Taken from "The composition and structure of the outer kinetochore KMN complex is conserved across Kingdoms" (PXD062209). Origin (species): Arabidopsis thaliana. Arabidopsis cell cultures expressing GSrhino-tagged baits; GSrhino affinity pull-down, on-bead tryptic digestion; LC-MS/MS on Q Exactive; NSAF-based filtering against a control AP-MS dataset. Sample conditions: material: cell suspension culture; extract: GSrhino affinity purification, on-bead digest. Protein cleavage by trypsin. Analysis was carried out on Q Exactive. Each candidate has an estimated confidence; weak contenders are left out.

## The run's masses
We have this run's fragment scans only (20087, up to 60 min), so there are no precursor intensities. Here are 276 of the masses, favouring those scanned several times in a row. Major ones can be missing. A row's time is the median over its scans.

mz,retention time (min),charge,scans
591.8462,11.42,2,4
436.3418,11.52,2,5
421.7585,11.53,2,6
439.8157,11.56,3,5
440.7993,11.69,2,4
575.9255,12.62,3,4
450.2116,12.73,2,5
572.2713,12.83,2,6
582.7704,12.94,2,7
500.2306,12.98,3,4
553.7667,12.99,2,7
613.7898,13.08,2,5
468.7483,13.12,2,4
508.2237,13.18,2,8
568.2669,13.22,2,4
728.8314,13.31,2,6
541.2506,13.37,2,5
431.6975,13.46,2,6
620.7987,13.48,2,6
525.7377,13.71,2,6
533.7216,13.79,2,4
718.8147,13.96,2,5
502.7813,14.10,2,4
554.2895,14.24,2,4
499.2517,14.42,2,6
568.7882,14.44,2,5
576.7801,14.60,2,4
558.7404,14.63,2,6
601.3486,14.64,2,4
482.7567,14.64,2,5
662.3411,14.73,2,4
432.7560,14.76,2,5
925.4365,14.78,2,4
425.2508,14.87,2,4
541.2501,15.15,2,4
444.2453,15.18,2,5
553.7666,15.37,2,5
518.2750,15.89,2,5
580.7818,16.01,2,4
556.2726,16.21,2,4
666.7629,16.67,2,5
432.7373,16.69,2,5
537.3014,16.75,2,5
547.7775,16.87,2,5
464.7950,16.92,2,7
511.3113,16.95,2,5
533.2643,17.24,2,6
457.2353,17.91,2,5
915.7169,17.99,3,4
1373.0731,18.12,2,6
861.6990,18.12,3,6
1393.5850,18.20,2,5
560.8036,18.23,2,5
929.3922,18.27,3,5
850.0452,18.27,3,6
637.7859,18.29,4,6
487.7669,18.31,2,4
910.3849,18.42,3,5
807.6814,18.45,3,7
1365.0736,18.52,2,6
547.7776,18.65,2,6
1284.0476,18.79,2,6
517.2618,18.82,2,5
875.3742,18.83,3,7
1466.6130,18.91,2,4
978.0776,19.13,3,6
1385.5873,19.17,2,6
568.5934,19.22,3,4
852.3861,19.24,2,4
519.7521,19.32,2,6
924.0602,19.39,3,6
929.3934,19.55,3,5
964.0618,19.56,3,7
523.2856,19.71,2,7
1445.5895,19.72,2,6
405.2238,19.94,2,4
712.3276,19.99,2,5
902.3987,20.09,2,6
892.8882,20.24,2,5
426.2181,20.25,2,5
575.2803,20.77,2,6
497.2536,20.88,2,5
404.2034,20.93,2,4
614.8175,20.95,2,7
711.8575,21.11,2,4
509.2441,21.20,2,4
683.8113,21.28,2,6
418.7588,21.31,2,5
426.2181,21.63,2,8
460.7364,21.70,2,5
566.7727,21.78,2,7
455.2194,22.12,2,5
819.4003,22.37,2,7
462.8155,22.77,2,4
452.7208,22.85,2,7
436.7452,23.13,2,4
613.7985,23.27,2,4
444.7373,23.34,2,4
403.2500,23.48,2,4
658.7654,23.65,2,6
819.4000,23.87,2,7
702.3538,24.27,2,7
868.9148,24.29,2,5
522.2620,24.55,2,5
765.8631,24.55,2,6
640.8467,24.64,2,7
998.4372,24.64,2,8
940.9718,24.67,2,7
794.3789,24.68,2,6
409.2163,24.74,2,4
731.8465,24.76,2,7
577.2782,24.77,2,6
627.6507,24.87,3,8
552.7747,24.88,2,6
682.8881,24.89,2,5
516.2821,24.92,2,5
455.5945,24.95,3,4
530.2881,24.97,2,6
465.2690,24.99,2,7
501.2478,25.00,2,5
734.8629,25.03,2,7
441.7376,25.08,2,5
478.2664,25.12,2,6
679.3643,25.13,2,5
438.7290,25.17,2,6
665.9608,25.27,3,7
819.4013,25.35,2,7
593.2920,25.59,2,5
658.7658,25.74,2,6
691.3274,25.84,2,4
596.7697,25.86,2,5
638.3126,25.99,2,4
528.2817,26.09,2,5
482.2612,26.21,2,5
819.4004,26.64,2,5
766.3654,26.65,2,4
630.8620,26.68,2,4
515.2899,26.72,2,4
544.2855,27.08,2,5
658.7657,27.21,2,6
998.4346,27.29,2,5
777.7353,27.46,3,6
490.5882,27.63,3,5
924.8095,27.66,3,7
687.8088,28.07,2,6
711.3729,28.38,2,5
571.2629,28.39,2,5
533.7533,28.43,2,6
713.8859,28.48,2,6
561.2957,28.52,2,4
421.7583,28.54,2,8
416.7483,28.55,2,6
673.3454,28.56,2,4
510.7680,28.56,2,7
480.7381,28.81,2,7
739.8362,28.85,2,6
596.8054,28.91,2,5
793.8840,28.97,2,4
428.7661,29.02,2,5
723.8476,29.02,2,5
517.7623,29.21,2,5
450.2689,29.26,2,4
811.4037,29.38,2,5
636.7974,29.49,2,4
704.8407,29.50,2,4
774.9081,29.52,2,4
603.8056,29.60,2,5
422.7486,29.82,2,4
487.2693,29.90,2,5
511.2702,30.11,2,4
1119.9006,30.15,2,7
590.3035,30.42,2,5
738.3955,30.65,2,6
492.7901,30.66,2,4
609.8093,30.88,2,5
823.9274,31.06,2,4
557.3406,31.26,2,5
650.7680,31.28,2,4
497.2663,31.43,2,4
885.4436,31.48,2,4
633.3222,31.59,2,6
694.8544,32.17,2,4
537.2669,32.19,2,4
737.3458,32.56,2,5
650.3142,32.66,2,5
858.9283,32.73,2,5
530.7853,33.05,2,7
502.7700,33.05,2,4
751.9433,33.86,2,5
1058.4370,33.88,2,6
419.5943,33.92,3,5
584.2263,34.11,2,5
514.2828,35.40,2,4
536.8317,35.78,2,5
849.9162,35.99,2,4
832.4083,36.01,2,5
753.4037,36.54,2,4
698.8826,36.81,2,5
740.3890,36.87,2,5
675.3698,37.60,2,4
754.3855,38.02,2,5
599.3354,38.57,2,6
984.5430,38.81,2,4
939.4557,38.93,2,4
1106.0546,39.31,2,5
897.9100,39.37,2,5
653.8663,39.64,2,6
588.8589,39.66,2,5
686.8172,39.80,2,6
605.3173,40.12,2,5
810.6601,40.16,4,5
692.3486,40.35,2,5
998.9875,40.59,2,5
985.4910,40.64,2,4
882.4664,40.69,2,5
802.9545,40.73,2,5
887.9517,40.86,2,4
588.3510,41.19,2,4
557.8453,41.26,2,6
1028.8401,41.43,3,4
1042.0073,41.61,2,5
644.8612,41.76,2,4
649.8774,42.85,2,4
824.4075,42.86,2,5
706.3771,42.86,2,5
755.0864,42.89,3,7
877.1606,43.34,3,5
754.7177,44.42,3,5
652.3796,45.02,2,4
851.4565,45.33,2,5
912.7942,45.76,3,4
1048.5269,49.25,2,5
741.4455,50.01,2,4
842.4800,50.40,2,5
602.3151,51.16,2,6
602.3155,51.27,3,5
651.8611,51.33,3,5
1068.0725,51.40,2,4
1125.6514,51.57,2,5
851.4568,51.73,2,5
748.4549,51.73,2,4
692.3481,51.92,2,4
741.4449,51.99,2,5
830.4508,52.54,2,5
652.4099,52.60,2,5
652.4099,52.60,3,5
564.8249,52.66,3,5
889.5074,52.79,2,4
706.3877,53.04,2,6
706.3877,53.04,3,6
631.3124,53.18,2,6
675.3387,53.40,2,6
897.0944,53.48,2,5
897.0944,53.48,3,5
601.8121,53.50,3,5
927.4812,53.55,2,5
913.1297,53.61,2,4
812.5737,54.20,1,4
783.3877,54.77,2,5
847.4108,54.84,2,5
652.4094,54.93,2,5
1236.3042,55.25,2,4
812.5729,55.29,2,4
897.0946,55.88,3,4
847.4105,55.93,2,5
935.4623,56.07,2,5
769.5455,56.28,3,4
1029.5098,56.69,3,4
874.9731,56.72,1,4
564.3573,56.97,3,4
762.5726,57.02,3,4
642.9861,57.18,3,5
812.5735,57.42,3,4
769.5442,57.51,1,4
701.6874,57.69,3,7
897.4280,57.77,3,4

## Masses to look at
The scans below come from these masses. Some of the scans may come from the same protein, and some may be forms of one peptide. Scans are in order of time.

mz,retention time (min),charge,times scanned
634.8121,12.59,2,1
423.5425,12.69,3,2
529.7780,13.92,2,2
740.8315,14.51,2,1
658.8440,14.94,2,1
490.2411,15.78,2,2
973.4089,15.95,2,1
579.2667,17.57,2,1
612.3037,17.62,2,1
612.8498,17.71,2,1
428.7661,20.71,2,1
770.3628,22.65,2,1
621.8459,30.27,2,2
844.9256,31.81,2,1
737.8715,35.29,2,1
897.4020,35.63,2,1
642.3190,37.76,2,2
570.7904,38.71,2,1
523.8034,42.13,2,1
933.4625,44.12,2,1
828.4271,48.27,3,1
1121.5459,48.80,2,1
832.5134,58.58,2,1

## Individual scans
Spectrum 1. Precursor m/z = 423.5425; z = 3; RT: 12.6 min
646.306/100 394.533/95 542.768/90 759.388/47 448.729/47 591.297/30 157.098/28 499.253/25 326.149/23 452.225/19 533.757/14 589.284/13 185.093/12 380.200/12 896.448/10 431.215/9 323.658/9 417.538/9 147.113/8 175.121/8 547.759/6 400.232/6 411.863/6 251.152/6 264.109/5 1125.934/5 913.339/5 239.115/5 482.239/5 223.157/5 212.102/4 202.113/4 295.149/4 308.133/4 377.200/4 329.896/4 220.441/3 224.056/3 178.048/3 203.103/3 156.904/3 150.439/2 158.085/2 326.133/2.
Ranked matches:
1. SPSTHIGHNYR [high]
Protein: CCHC-type domain-containing protein (AN1_LOCUS14673, A0A654FI58)
Assigned peaks: y_1 (175.121), y_3 (452.225), y_4 (589.284), y_4++ (295.149), y_5 (646.306), y_5++ (323.658), y_6 (759.388), y_6++ (380.200), y_7 (896.448), y_7++ (448.729), y_8++ (499.253), y_9++ (542.768), y_10++ (591.297), y_10+++ (394.533), b_2 (185.093), b_10++ (547.759), y_9-H2O++ (533.757), a_2 (157.098), precursor-H2O+++ (417.538), HI-CO internal (223.157), TH internal (239.115), HI internal (251.152), STH internal (326.149)

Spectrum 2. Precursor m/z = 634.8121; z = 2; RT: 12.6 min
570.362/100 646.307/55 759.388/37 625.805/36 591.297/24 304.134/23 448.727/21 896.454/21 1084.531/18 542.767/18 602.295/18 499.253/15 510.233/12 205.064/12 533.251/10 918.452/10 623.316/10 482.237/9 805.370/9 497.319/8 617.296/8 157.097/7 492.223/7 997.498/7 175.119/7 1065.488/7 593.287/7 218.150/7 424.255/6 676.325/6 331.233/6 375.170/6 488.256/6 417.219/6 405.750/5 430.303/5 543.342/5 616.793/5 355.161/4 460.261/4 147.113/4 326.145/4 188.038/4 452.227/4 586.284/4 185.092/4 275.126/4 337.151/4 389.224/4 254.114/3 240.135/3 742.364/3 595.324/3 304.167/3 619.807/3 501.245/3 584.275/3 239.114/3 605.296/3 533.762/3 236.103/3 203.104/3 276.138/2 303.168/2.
Same neutral mass as scan 1, in a different charge state and at about the same time. Recurring here: scan 1's y_3, y_5, y_6, y_7, y_7++, y_8++, y_9++ and y_10++.
Ranked matches:
1. SPSTHIGHNYR [high]
Protein: CCHC-type domain-containing protein (AN1_LOCUS14673, A0A654FI58)
Assigned peaks: y_1 (175.119), y_3 (452.227), y_5 (646.307), y_6 (759.388), y_7 (896.454), y_7++ (448.727), y_8 (997.498), y_8++ (499.253), y_9 (1084.531), y_9++ (542.767), y_10++ (591.297), b_2 (185.092), b_5 (510.233), b_6 (623.316), y_6-NH3 (742.364), y_9-H2O++ (533.762), b_3-H2O (254.114), b_4-H2O (355.161), b_5-H2O (492.223), a_2 (157.097), a_5 (482.237), a_6 (595.324), precursor-H2O++ (625.805), TH internal (239.114), STH internal (326.145)

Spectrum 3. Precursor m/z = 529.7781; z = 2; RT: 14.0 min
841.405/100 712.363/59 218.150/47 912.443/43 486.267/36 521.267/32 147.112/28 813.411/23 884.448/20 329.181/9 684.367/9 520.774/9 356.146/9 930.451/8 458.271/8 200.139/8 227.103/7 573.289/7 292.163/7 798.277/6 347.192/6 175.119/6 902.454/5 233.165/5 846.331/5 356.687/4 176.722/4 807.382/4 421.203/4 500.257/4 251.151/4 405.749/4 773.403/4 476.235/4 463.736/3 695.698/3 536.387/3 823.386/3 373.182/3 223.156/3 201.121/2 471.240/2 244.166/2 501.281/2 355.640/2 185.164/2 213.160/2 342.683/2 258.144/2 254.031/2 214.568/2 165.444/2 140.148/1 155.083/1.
Ranked matches:
1. RESLPEEAK [high]
Protein: Nucleolar complex-associated protein 3 (NOC3, F4IDJ0)
Assigned peaks: y_1 (147.112), y_2 (218.150), y_3 (347.192), y_4 (476.235), y_5 (573.289), y_7 (773.403), y_8 (902.454), b_3 (373.182), b_4 (486.267), b_5++ (292.163), b_6 (712.363), b_6++ (356.687), b_7 (841.405), b_7++ (421.203), b_8 (912.443), y_2-H2O (200.139), y_2-NH3 (201.121), y_3-H2O (329.181), b_7-H2O (823.386), a_4 (458.271), a_6 (684.367), a_7 (813.411), a_8 (884.448), precursor-H2O++ (520.774), precursor-NH3++ (521.267), PE internal (227.103), PEE internal (356.146)

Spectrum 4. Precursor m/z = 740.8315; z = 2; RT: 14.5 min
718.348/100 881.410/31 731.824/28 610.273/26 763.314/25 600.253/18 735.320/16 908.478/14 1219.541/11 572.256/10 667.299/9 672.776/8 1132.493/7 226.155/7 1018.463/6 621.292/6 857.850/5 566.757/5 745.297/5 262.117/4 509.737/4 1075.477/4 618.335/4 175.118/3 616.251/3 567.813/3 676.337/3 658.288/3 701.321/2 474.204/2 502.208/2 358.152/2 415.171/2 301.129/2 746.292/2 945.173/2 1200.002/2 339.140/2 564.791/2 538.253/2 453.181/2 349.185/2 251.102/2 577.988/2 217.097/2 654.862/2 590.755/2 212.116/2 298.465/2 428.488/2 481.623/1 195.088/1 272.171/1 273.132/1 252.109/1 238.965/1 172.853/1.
Ranked matches:
1. FNSGGHYPGSQSSR [high]
Protein: CCHC-type domain-containing protein (AN1_LOCUS14673, A0A654FI58)
Assigned peaks: y_1 (175.118), y_3 (349.185), y_6 (621.292), y_7 (718.348), y_8 (881.410), y_9 (1018.463), y_9++ (509.737), y_10 (1075.477), y_10++ (538.253), y_11++ (566.757), y_12 (1219.541), y_12++ (610.273), y_13++ (667.299), b_2 (262.117), b_6 (600.253), b_7 (763.314), b_11 (1132.493), y_7-NH3 (701.321), y_13-H2O++ (658.288), b_7-H2O (745.297), b_7-NH3 (746.292), a_6 (572.256), a_7 (735.320), precursor-H2O++ (731.824), GH internal (195.088), GGH internal (252.109), HY-CO internal (273.132), HY internal (301.129), SGGH internal (339.140), GHY internal (358.152), GGHY internal (415.171)

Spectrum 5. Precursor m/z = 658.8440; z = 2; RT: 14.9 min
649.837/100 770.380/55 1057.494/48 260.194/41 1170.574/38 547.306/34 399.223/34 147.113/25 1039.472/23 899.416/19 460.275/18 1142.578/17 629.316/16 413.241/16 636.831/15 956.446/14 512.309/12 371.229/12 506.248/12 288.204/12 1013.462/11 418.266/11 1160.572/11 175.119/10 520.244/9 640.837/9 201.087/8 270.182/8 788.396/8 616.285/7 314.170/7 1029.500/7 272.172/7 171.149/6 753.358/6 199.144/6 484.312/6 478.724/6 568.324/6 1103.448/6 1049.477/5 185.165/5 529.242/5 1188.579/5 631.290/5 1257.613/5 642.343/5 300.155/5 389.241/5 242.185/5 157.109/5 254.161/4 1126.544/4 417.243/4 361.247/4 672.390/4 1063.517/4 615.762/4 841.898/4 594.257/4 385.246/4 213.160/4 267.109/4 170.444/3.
Ranked matches:
1. RPTNVSDEGTLK [high]
Protein: Uncharacterized protein (AXX17_At3g44550, A0A178V8C7)
Assigned peaks: y_1 (147.113), y_2 (260.194), y_3 (361.247), y_4 (418.266), y_5 (547.306), y_10 (1063.517), y_11 (1160.572), b_2 (254.161), b_5 (568.324), b_7 (770.380), b_8 (899.416), b_9 (956.446), b_9++ (478.724), b_10 (1057.494), b_10++ (529.242), b_11 (1170.574), y_2-H2O (242.185), y_11-H2O (1142.578), b_7-NH3 (753.358), b_10-H2O (1039.472), b_10-H2O++ (520.244), a_10 (1029.500), precursor-H2O++ (649.837)

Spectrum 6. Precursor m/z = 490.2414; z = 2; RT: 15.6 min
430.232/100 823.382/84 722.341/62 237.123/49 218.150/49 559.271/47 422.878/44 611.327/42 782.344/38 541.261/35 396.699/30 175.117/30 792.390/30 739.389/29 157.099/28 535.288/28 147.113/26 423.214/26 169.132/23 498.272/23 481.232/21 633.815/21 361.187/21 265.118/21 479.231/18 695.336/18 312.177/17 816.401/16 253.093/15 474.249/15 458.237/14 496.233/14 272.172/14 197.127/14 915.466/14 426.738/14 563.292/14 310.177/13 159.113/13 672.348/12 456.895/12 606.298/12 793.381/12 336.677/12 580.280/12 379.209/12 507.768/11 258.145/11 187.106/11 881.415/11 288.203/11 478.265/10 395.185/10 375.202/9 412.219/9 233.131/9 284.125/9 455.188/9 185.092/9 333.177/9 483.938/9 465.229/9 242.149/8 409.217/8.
Ranked matches:
1. GVTYEPDAK [high]
Protein: Nucleolar complex-associated protein 3 (NOC3, F4IDJ0)
Assigned peaks: y_1 (147.113), y_2 (218.150), y_3 (333.177), y_4 (430.232), y_5 (559.271), y_6 (722.341), y_7 (823.382), b_2 (157.099), b_3 (258.145), y_4-H2O (412.219), y_5-H2O (541.261), precursor-H2O++ (481.232), PDA internal (284.125)

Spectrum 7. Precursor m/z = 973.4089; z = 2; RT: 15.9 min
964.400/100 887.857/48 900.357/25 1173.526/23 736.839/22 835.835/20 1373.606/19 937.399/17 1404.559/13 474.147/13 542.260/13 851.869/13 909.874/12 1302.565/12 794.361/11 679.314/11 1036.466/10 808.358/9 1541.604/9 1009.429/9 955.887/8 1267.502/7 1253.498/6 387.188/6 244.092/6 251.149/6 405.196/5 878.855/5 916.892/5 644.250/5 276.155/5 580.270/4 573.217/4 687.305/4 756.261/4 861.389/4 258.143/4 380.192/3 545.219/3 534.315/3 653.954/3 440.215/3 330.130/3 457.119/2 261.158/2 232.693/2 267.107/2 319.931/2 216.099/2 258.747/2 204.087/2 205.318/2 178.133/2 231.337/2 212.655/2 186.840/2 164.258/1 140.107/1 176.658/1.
Ranked matches:
1. NEDDVAEHVEEHHEEK [high]
Protein: Coatomer subunit beta'-2 (At1g52360, Q9C827)
Assigned peaks: y_2 (276.155), y_3 (405.196), y_4 (542.260), y_5 (679.314), y_6 (808.358), y_7 (937.399), y_8 (1036.466), y_9 (1173.526), y_10 (1302.565), y_11 (1373.606), y_11++ (687.305), y_12++ (736.839), y_13++ (794.361), y_14++ (851.869), b_2 (244.092), b_4 (474.147), b_5 (573.217), b_6 (644.250), b_9 (1009.429), b_11 (1267.502), b_12 (1404.559), b_13 (1541.604), b_14++ (835.835), b_15++ (900.357), y_2-H2O (258.143), y_3-H2O (387.188), b_4-NH3 (457.119), b_7-NH3 (756.261), a_2 (216.099), a_5 (545.219), precursor-H2O++ (964.400), EH internal (267.107), DDV internal (330.130)

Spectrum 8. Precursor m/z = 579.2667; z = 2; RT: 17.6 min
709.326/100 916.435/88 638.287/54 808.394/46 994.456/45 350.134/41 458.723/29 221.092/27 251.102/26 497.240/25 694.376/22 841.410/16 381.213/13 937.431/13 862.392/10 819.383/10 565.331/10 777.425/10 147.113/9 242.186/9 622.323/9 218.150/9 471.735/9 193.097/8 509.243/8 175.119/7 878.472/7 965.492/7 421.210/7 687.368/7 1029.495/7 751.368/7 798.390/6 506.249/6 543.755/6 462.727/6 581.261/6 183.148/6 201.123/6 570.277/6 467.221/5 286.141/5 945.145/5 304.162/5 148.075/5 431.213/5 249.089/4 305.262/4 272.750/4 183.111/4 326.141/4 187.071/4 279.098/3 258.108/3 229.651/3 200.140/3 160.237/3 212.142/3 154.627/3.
Ranked matches:
1. YGEVAGNYER [high]
Protein: a variant or close relative of CCHC-type domain-containing protein (AN1_LOCUS14673, A0A654FI58)
Assigned peaks: y_1 (175.119), y_2 (304.162), y_3 (467.221), y_4 (581.261), y_5 (638.287), y_6 (709.326), y_7 (808.394), y_8 (937.431), y_9 (994.456), b_2 (221.092), b_3 (350.134), a_2 (193.097), GE internal (187.071), GEV internal (286.141)

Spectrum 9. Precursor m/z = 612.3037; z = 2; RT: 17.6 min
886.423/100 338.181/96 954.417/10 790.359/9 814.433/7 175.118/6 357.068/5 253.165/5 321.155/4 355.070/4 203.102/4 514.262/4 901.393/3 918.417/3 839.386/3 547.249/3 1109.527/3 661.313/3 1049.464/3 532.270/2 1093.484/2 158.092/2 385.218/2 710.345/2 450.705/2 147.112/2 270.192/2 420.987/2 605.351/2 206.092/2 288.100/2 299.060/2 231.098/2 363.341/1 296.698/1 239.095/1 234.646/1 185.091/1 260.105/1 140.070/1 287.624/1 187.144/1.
Ranked matches:
1. IRDEVSADYR [high]
Protein: a variant or close relative of Nucleolar complex-associated protein 3 (NOC3, F4IDJ0)
Assigned peaks: y_1 (175.118), y_2 (338.181), y_6 (710.345), y_7 (839.386), y_8 (954.417), b_2 (270.192), b_3 (385.218), b_4 (514.262), b_8 (886.423), y_1-NH3 (158.092), y_2-NH3 (321.155), y_9-NH3 (1093.484), y_9-NH3++ (547.249), b_2-NH3 (253.165)
Likely co-fragmented peptide: SSMQEEDLER (2+, m/z 612.26): y_4 (532.270), y_5 (661.313), y_6 (790.359), y_7 (918.417)

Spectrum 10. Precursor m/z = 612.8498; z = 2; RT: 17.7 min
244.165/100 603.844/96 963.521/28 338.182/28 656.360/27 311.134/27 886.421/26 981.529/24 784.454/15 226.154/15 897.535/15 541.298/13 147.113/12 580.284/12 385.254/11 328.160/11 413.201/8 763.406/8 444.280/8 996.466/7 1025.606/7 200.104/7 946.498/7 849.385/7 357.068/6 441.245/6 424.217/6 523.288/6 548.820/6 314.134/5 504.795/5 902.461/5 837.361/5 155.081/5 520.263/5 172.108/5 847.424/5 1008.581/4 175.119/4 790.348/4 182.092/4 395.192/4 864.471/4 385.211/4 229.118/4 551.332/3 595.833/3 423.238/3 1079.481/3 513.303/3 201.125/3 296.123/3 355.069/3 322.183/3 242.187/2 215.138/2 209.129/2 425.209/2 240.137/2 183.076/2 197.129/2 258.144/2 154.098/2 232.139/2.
Ranked matches:
1. QAQLKPDTVPK [high]
Protein: Cyanate hydratase (CYN, O22683)
Assigned peaks: y_1 (147.113), y_2 (244.165), y_4 (444.280), y_6 (656.360), y_7 (784.454), y_8 (897.535), y_9 (1025.606), y_9++ (513.303), y_10++ (548.820), b_2 (200.104), b_3 (328.160), b_4 (441.245), b_9 (981.529), y_2-H2O (226.154), y_5-H2O (541.298), b_2-H2O (182.092), b_2-NH3 (183.076), b_3-NH3 (311.134), b_4-H2O (423.238), b_4-NH3 (424.217), b_5-H2O (551.332), b_7-H2O (763.406), b_9-H2O (963.521), a_2 (172.108), precursor-H2O++ (603.844), VP internal (197.129), TV internal (201.125), LK internal (242.187), PDT-H2O internal (296.123), PDT internal (314.134), PDTV internal (413.201)

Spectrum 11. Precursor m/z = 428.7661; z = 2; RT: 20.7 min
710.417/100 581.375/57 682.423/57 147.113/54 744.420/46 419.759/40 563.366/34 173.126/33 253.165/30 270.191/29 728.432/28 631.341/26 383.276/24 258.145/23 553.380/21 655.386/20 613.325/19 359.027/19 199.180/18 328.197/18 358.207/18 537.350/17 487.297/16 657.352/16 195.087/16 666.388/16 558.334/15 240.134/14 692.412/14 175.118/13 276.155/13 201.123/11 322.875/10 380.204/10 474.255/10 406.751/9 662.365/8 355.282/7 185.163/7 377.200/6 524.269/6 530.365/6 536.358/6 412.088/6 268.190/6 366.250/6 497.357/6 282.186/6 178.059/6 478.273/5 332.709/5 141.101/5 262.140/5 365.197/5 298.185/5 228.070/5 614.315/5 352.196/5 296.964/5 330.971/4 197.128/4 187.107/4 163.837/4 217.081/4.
Ranked matches:
1. IRLPTEK [high]
Protein: Nucleolar complex-associated protein 3 (NOC3, F4IDJ0)
Assigned peaks: y_1 (147.113), y_2 (276.155), y_3 (377.200), y_4 (474.255), b_2 (270.191), b_3 (383.276), b_5 (581.375), b_6 (710.417), y_2-H2O (258.145), b_2-NH3 (253.165), b_3-NH3 (366.250), b_5-H2O (563.366), b_5-H2O++ (282.186), b_6-H2O (692.412), a_3 (355.282), a_5 (553.380), a_6 (682.423), precursor-H2O++ (419.759)

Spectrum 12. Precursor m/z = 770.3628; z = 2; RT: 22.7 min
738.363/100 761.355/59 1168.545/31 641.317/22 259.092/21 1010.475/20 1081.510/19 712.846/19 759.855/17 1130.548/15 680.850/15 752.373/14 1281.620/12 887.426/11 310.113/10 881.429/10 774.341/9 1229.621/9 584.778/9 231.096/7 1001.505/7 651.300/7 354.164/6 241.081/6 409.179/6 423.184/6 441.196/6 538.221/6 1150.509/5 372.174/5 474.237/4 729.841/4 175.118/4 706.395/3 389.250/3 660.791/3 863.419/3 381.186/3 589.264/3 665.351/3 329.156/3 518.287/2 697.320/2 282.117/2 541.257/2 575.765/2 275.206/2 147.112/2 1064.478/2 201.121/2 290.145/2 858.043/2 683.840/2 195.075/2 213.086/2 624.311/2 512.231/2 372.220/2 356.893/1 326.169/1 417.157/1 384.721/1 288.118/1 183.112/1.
Ranked matches:
1. EELSAEESFENKK [high]
Protein: Nucleolar complex-associated protein 3 (NOC3, F4IDJ0)
Assigned peaks: y_1 (147.112), y_2 (275.206), y_3 (389.250), y_4 (518.287), y_5 (665.351), y_7 (881.429), y_8 (1010.475), y_9 (1081.510), y_9++ (541.257), y_10 (1168.545), y_10++ (584.778), y_11 (1281.620), y_11++ (641.317), b_2 (259.092), b_3 (372.174), y_3-NH3 (372.220), y_7-H2O (863.419), y_9-NH3 (1064.478), y_10-H2O++ (575.765), y_12-NH3++ (697.320), b_2-H2O (241.081), b_3-H2O (354.164), b_4-H2O (441.196), b_5-H2O (512.231), a_2 (231.096), precursor-H2O++ (761.355), LS-H2O internal (183.112), LS internal (201.121), SAE internal (288.118), SAEE internal (417.157)

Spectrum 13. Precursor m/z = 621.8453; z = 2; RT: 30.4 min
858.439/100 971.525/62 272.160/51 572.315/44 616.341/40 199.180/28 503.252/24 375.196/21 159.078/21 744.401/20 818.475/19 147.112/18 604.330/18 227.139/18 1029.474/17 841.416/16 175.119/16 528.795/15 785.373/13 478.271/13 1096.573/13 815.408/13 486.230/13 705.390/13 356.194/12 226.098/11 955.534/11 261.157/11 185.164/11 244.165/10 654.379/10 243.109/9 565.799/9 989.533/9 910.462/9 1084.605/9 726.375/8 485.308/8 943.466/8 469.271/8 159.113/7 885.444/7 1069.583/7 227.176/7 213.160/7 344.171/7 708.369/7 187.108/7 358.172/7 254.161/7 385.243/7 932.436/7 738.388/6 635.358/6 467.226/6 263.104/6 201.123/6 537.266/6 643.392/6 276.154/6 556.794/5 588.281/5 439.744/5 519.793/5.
Ranked matches:
1. SALLNQLQNNK [high]
Protein: Zinc finger CCCH domain-containing protein 56 (At5g12850, Q9LXV4)
Assigned peaks: y_1 (147.112), y_2 (261.157), y_3 (375.196), y_4 (503.252), y_5 (616.341), y_6 (744.401), y_7 (858.439), y_8 (971.525), y_9 (1084.605), b_2 (159.078), b_3 (272.160), b_4 (385.243), b_10 (1096.573), y_3-NH3 (358.172), y_4-NH3 (486.230), y_7-NH3 (841.416), a_3 (244.165), LL-CO internal (199.180), LL internal (227.176), NQ internal (243.109), LNQ internal (356.194)
Likely co-fragmented peptide: SVTHSFVGPLAK (2+, m/z 621.85): b_2 (187.108), y_5 (485.308), b_8 (815.408), y_8 (818.475), y_9 (955.534)

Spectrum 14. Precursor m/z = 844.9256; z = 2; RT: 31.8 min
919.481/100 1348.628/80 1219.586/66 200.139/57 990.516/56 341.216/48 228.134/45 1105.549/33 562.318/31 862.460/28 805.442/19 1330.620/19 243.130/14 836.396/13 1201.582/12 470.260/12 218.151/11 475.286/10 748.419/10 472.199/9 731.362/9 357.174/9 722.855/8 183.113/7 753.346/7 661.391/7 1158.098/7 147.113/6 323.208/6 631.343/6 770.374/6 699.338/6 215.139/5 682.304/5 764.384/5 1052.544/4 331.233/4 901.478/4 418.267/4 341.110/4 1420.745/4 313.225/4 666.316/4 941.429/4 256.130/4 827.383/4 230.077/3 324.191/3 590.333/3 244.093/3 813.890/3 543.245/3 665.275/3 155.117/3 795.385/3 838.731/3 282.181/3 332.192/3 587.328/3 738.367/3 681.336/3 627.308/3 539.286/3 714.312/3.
Ranked matches:
1. NLLENDAGGGSVSGSIAK [high]
Protein: Nucleolar complex-associated protein 3 (NOC3, F4IDJ0)
Assigned peaks: y_1 (147.113), y_2 (218.151), y_3 (331.233), y_4 (418.267), y_5 (475.286), y_6 (562.318), y_7 (661.391), y_8 (748.419), y_9 (805.442), y_10 (862.460), y_11 (919.481), y_12 (990.516), y_13 (1105.549), y_14 (1219.586), y_15 (1348.628), y_16++ (731.362), b_2 (228.134), b_3 (341.216), b_4 (470.260), b_6 (699.338), b_7 (770.374), b_8 (827.383), b_10 (941.429), y_11-H2O (901.478), y_14-H2O (1201.582), y_15-H2O (1330.620), y_16-NH3++ (722.855), b_3-H2O (323.208), b_3-NH3 (324.191), b_6-NH3 (682.304), b_7-NH3 (753.346), a_2 (200.139), a_3 (313.225), ND internal (230.077), EN internal (244.093), LEN internal (357.174), LEND internal (472.199)

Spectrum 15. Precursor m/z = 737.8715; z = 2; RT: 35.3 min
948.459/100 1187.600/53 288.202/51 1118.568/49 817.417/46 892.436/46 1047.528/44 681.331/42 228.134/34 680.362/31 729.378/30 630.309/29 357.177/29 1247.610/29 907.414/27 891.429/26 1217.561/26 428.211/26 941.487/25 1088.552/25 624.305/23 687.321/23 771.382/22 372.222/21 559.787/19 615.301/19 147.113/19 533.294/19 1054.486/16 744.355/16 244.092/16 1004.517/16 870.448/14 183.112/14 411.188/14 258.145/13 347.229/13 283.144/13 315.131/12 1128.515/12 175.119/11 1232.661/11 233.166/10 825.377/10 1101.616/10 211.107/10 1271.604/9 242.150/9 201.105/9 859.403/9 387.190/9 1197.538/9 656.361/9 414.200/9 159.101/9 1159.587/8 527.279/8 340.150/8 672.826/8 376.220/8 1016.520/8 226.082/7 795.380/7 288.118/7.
Ranked matches:
1. LNEAVMHFGESIK [high]
Protein: Cyanate hydratase (CYN, O22683)
Assigned peaks: y_1 (147.113), y_3 (347.229), y_5 (533.294), y_6 (680.362), y_7 (817.417), y_8 (948.459), y_9 (1047.528), y_10 (1118.568), y_10++ (559.787), y_11 (1247.610), y_11++ (624.305), y_12++ (681.331), b_2 (228.134), b_3 (357.177), b_4 (428.211), b_5 (527.279), b_7 (795.380), b_10 (1128.515), y_11-H2O++ (615.301), b_2-NH3 (211.107), b_3-NH3 (340.150), b_4-NH3 (411.188), b_11-H2O (1197.538), NE-H2O internal (226.082), NE internal (244.092), NEA internal (315.131), GESI internal (387.190), NEAV internal (414.200)

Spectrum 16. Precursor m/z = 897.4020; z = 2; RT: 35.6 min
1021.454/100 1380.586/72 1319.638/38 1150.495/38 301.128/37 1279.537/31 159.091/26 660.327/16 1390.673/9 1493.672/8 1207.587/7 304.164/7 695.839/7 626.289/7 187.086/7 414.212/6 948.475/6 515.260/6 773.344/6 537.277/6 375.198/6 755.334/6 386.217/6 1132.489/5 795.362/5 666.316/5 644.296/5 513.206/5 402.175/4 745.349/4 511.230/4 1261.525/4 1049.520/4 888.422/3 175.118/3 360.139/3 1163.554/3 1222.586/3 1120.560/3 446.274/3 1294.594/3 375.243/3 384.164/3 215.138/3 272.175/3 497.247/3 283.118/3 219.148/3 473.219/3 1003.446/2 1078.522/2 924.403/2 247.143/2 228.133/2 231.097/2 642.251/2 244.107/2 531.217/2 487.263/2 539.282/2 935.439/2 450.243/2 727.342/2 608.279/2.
Ranked matches:
1. GGWITEEPEEESFQR [high]
Protein: CCHC-type domain-containing protein (AN1_LOCUS14673, A0A654FI58)
Assigned peaks: y_1 (175.118), y_3 (450.243), y_4 (537.277), y_5 (666.316), y_6 (795.362), y_7 (924.403), y_8 (1021.454), y_8++ (511.230), y_9 (1150.495), y_10 (1279.537), y_11 (1380.586), y_12 (1493.672), b_3 (301.128), b_4 (414.212), b_5 (515.260), b_6 (644.296), b_7 (773.344), y_8-H2O (1003.446), y_9-H2O (1132.489), y_10-H2O (1261.525), b_3-H2O (283.118), b_5-H2O (497.247), b_6-H2O (626.289), b_7-H2O (755.334), a_4 (386.217), a_5 (487.263), a_7 (745.349), IT internal (215.138), TE internal (231.097), GW internal (244.107), TEE internal (360.139), ITEE internal (473.219), Imm-W (159.091)

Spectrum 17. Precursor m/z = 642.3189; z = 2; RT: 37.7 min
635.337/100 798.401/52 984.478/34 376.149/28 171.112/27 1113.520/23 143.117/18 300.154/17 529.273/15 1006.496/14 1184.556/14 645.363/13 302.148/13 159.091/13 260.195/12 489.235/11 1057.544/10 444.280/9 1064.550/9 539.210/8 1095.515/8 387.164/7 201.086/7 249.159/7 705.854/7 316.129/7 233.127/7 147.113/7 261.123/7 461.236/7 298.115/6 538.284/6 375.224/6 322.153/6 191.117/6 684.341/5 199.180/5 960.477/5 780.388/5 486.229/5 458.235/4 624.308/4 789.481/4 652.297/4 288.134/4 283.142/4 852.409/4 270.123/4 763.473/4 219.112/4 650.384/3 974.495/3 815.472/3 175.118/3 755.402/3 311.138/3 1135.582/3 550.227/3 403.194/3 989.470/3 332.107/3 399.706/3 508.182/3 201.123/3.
Ranked matches:
1. VAEWYPYDIK [high]
Protein: Small ribosomal subunit protein mS33 (C24_LOCUS24522, A0A5S9YBM0)
Assigned peaks: y_1 (147.113), y_2 (260.195), y_3 (375.224), y_4 (538.284), y_5 (635.337), y_6 (798.401), y_6++ (399.706), y_7 (984.478), y_8 (1113.520), y_9 (1184.556), b_2 (171.112), b_3 (300.154), b_4 (486.229), y_6-H2O (780.388), y_8-H2O (1095.515), a_2 (143.117), a_4 (458.235), AE internal (201.086), YP-CO internal (233.127), YP internal (261.123), EW-CO internal (288.134), EW-H2O internal (298.115), EW internal (316.129), PYD internal (376.149), AEW internal (387.164), PYDI internal (489.235), YPYD internal (539.210), AEWY internal (550.227), Imm-W (159.091)

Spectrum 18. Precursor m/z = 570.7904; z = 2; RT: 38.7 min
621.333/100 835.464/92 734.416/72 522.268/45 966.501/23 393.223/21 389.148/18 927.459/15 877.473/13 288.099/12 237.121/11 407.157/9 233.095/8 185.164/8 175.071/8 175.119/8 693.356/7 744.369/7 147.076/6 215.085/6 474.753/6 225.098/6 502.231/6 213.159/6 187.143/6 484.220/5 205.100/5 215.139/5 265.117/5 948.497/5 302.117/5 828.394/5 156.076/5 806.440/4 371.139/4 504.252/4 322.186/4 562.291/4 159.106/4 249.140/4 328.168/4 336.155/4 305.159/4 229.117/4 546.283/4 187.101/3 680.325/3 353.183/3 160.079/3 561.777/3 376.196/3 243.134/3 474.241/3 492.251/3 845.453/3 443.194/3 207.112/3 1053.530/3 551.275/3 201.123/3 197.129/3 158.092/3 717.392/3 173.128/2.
Ranked matches:
1. SSMTLVEAFR [high]
Protein: Coatomer subunit beta'-2 (At1g52360, Q9C827)
Assigned peaks: y_1 (175.119), y_2 (322.186), y_3 (393.223), y_4 (522.268), y_5 (621.333), y_6 (734.416), y_7 (835.464), y_8 (966.501), y_9 (1053.530), b_2 (175.071), b_4 (407.157), y_1-NH3 (158.092), y_2-NH3 (305.159), y_3-NH3 (376.196), y_4-H2O (504.252), y_6-NH3 (717.392), y_8-H2O (948.497), y_8-H2O++ (474.753), b_3-H2O (288.099), b_4-H2O (389.148), b_5-H2O (502.231), a_2 (147.076), precursor-H2O++ (561.777), LV-CO internal (185.164), TL-CO internal (187.143), TL-H2O internal (197.129), VE-CO internal (201.123), MT-CO internal (205.100), LV internal (213.159), MT-H2O internal (215.085), TL internal (215.139), VE internal (229.117), MT internal (233.095)

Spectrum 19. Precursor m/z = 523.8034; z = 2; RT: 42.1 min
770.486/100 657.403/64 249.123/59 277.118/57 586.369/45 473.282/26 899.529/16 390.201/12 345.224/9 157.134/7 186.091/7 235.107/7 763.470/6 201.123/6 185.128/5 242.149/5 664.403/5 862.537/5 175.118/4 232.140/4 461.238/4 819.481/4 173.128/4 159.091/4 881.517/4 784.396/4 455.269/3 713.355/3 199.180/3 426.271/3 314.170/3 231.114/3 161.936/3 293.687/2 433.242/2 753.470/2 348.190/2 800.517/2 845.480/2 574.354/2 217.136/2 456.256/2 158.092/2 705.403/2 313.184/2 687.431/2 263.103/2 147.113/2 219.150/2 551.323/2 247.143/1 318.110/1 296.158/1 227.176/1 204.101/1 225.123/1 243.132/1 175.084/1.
Ranked matches:
1. FELAIQLGR [high]
Protein: Coatomer subunit beta'-2 (At1g52360, Q9C827) (or a close relative)
Assigned peaks: y_1 (175.118), y_2 (232.140), y_3 (345.224), y_4 (473.282), y_5 (586.369), y_5++ (293.687), y_6 (657.403), y_7 (770.486), y_8 (899.529), b_2 (277.118), b_3 (390.201), b_4 (461.238), y_1-NH3 (158.092), y_4-H2O (455.269), y_4-NH3 (456.256), y_8-H2O (881.517), a_2 (249.123), a_4 (433.242), LA-CO internal (157.134), LA internal (185.128), EL-H2O internal (225.123), IQ internal (242.149), EL internal (243.132), ELA-H2O internal (296.158), AIQ internal (313.184), ELA internal (314.170), LAIQ internal (426.271)

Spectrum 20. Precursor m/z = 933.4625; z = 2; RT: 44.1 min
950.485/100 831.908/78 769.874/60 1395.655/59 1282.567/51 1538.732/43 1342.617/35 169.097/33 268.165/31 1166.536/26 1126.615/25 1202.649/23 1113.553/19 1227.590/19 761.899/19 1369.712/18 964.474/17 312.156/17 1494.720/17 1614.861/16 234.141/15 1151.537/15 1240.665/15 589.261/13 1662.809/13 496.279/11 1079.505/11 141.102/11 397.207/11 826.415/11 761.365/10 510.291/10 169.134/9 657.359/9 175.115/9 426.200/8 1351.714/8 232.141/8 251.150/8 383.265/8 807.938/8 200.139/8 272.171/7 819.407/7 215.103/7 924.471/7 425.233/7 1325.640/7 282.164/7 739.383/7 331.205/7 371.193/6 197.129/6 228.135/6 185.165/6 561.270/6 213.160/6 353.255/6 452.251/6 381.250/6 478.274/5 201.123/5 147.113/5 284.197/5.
Ranked matches:
1. VDIPVDNYPNFNFVGR [high]
Protein: KH domain-containing protein At5g56140 (At5g56140, Q9FKT4)
Assigned peaks: y_2 (232.141), y_3 (331.205), y_4 (478.274), y_6 (739.383), y_8 (950.485), y_9 (1113.553), y_10 (1227.590), y_11 (1342.617), y_13 (1538.732), y_13++ (769.874), y_14++ (826.415), b_2 (215.103), b_4 (425.233), y_13-NH3++ (761.365), precursor-H2O++ (924.471), PVD internal (312.156), PVDN internal (426.200), PVDNY internal (589.261)

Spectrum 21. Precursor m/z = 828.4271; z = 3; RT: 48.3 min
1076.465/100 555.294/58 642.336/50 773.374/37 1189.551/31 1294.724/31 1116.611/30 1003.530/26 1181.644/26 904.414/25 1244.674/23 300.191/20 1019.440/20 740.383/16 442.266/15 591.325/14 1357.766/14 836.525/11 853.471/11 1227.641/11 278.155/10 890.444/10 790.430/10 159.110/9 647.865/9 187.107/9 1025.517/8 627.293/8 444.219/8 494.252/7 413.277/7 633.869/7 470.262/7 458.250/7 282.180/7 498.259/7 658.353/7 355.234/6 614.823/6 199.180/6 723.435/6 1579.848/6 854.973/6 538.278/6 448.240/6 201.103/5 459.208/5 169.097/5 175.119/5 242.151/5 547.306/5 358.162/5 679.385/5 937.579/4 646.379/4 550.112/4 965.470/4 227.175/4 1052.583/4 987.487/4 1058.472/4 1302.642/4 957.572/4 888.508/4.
Ranked matches:
1. LKEALPALTDELIGDMMSPPWR [high]
Protein: Cyanate hydratase (CYN, O22683)
Assigned peaks: y_1 (175.119), y_3 (458.250), y_4++ (278.155), y_5 (642.336), y_6 (773.374), y_7 (904.414), y_8 (1019.440), y_9 (1076.465), y_10 (1189.551), y_11 (1302.642), b_4 (442.266), b_7 (723.435), b_8 (836.525), b_9 (937.579), b_10 (1052.583), b_11 (1181.644), b_11++ (591.325), b_12 (1294.724), b_12++ (647.865), b_15 (1579.848), b_15++ (790.430), y_4-NH3 (538.278), PA internal (169.097), LI-CO internal (199.180), LI internal (227.175), ALP internal (282.180), DEL internal (358.162), LTDE internal (459.208), PALTD internal (498.259)

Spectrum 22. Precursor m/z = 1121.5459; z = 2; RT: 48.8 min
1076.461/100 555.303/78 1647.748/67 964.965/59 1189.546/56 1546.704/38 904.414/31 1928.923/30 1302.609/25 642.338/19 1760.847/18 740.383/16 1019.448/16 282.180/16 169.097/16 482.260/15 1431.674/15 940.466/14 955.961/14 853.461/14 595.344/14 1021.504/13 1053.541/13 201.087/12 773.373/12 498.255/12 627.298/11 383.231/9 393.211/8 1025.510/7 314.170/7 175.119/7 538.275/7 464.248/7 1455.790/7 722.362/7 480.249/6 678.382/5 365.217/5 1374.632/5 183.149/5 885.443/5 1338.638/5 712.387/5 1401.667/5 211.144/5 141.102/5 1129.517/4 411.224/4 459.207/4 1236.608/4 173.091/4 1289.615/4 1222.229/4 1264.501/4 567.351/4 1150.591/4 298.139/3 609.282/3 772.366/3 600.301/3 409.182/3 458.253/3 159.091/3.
Against scan 21, the neutral mass is about 241.18 Da lighter. The peaks in common include that scan's y_1, y_3, y_5, y_6, y_7, y_8, y_9 and y_10. Moved by the same mass: scan 21's b_4 to 201.087 (b_2 here), b_7 to 482.260 (b_5 here), b_8 to 595.344 (b_6 here), b_11 to 940.466 (b_9 here), b_12 to 1053.541 (b_10 here).
Ranked matches:
1. EALPALTDELIGDMMSPPWR [high]
Protein: Cyanate hydratase (CYN, O22683)
Assigned peaks: y_1 (175.119), y_3 (458.253), y_4 (555.303), y_5 (642.338), y_6 (773.373), y_7 (904.414), y_8 (1019.448), y_9 (1076.461), y_10 (1189.546), y_12 (1431.674), y_13 (1546.704), y_14 (1647.748), y_15 (1760.847), y_17 (1928.923), y_17++ (964.965), y_18++ (1021.504), b_2 (201.087), b_3 (314.170), b_4 (411.224), b_5 (482.260), b_6 (595.344), b_9 (940.466), b_10 (1053.541), y_4-NH3 (538.275), y_17-H2O++ (955.961), b_4-H2O (393.211), b_5-H2O (464.248), b_7-H2O (678.382), a_2 (173.091), a_4 (383.231), a_6 (567.351), PA-CO internal (141.102), PA internal (169.097), LP-CO internal (183.149), LP internal (211.144), ALP internal (282.180), LTDE internal (459.207), PALTD internal (498.255), PALTDE internal (627.298), Imm-W (159.091)

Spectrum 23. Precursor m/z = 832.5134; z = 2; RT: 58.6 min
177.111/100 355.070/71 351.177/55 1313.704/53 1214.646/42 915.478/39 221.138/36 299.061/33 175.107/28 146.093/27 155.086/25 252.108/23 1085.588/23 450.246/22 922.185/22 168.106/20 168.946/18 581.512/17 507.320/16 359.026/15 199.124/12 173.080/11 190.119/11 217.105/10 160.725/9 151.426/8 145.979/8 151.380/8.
Ranked matches: unassigned

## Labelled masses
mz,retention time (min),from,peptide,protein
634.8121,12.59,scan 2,SPSTHIGHNYR,CCHC-type domain-containing protein (A0A654FI58)
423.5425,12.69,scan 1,SPSTHIGHNYR,CCHC-type domain-containing protein (A0A654FI58)
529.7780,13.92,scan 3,RESLPEEAK,NOC3
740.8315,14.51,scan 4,FNSGGHYPGSQSSR,CCHC-type domain-containing protein (A0A654FI58)
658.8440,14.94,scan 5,RPTNVSDEGTLK,Uncharacterized protein (A0A178V8C7)
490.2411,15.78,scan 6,GVTYEPDAK,NOC3
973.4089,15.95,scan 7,NEDDVAEHVEEHHEEK,At1g52360
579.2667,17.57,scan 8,YGEVAGNYER,a variant or close relative of CCHC-type domain-containing protein (A0A654FI58)
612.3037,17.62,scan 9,IRDEVSADYR,a variant or close relative of NOC3
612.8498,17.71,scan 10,QAQLKPDTVPK,CYN
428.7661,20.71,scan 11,IRLPTEK,NOC3
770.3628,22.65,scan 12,EELSAEESFENKK,NOC3
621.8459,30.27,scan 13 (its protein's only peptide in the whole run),SALLNQLQNNK,At5g12850 (rests on one peptide)
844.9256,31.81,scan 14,NLLENDAGGGSVSGSIAK,NOC3
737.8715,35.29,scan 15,LNEAVMHFGESIK,CYN
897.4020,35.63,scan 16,GGWITEEPEEESFQR,CCHC-type domain-containing protein (A0A654FI58)
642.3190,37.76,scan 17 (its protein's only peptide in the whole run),VAEWYPYDIK,Small ribosomal subunit protein mS33 (A0A5S9YBM0) (rests on one peptide)
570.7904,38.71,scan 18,SSMTLVEAFR,At1g52360
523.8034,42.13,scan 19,FELAIQLGR,At1g52360 (or a close relative)
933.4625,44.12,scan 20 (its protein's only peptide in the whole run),VDIPVDNYPNFNFVGR,At5g56140 (rests on one peptide)
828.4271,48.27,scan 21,LKEALPALTDELIGDMMSPPWR,CYN
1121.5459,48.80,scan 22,EALPALTDELIGDMMSPPWR,CYN
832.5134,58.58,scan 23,unknown,-

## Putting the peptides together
- Scans 1, 2, 4, 8 and 16: 4 peptides of CCHC-type domain-containing protein (AN1_LOCUS14673, A0A654FI58) or of its close relatives.
- Scans 3, 6, 9, 11, 12 and 14: 6 peptides of Nucleolar complex-associated protein 3 (NOC3, F4IDJ0) or of its close relatives.
- Scans 7, 18 and 19: 3 peptides of Coatomer subunit beta'-2 (At1g52360, Q9C827). These scans cover residues 646-654, 832-841 and 872-887 of its 926 residues. 1 of the peptides could also come from a close relative.
- Scans 10, 15, 21 and 22: 4 peptides of Cyanate hydratase (CYN, O22683). These scans cover residues 45-77 and 92-104 of its 168 residues.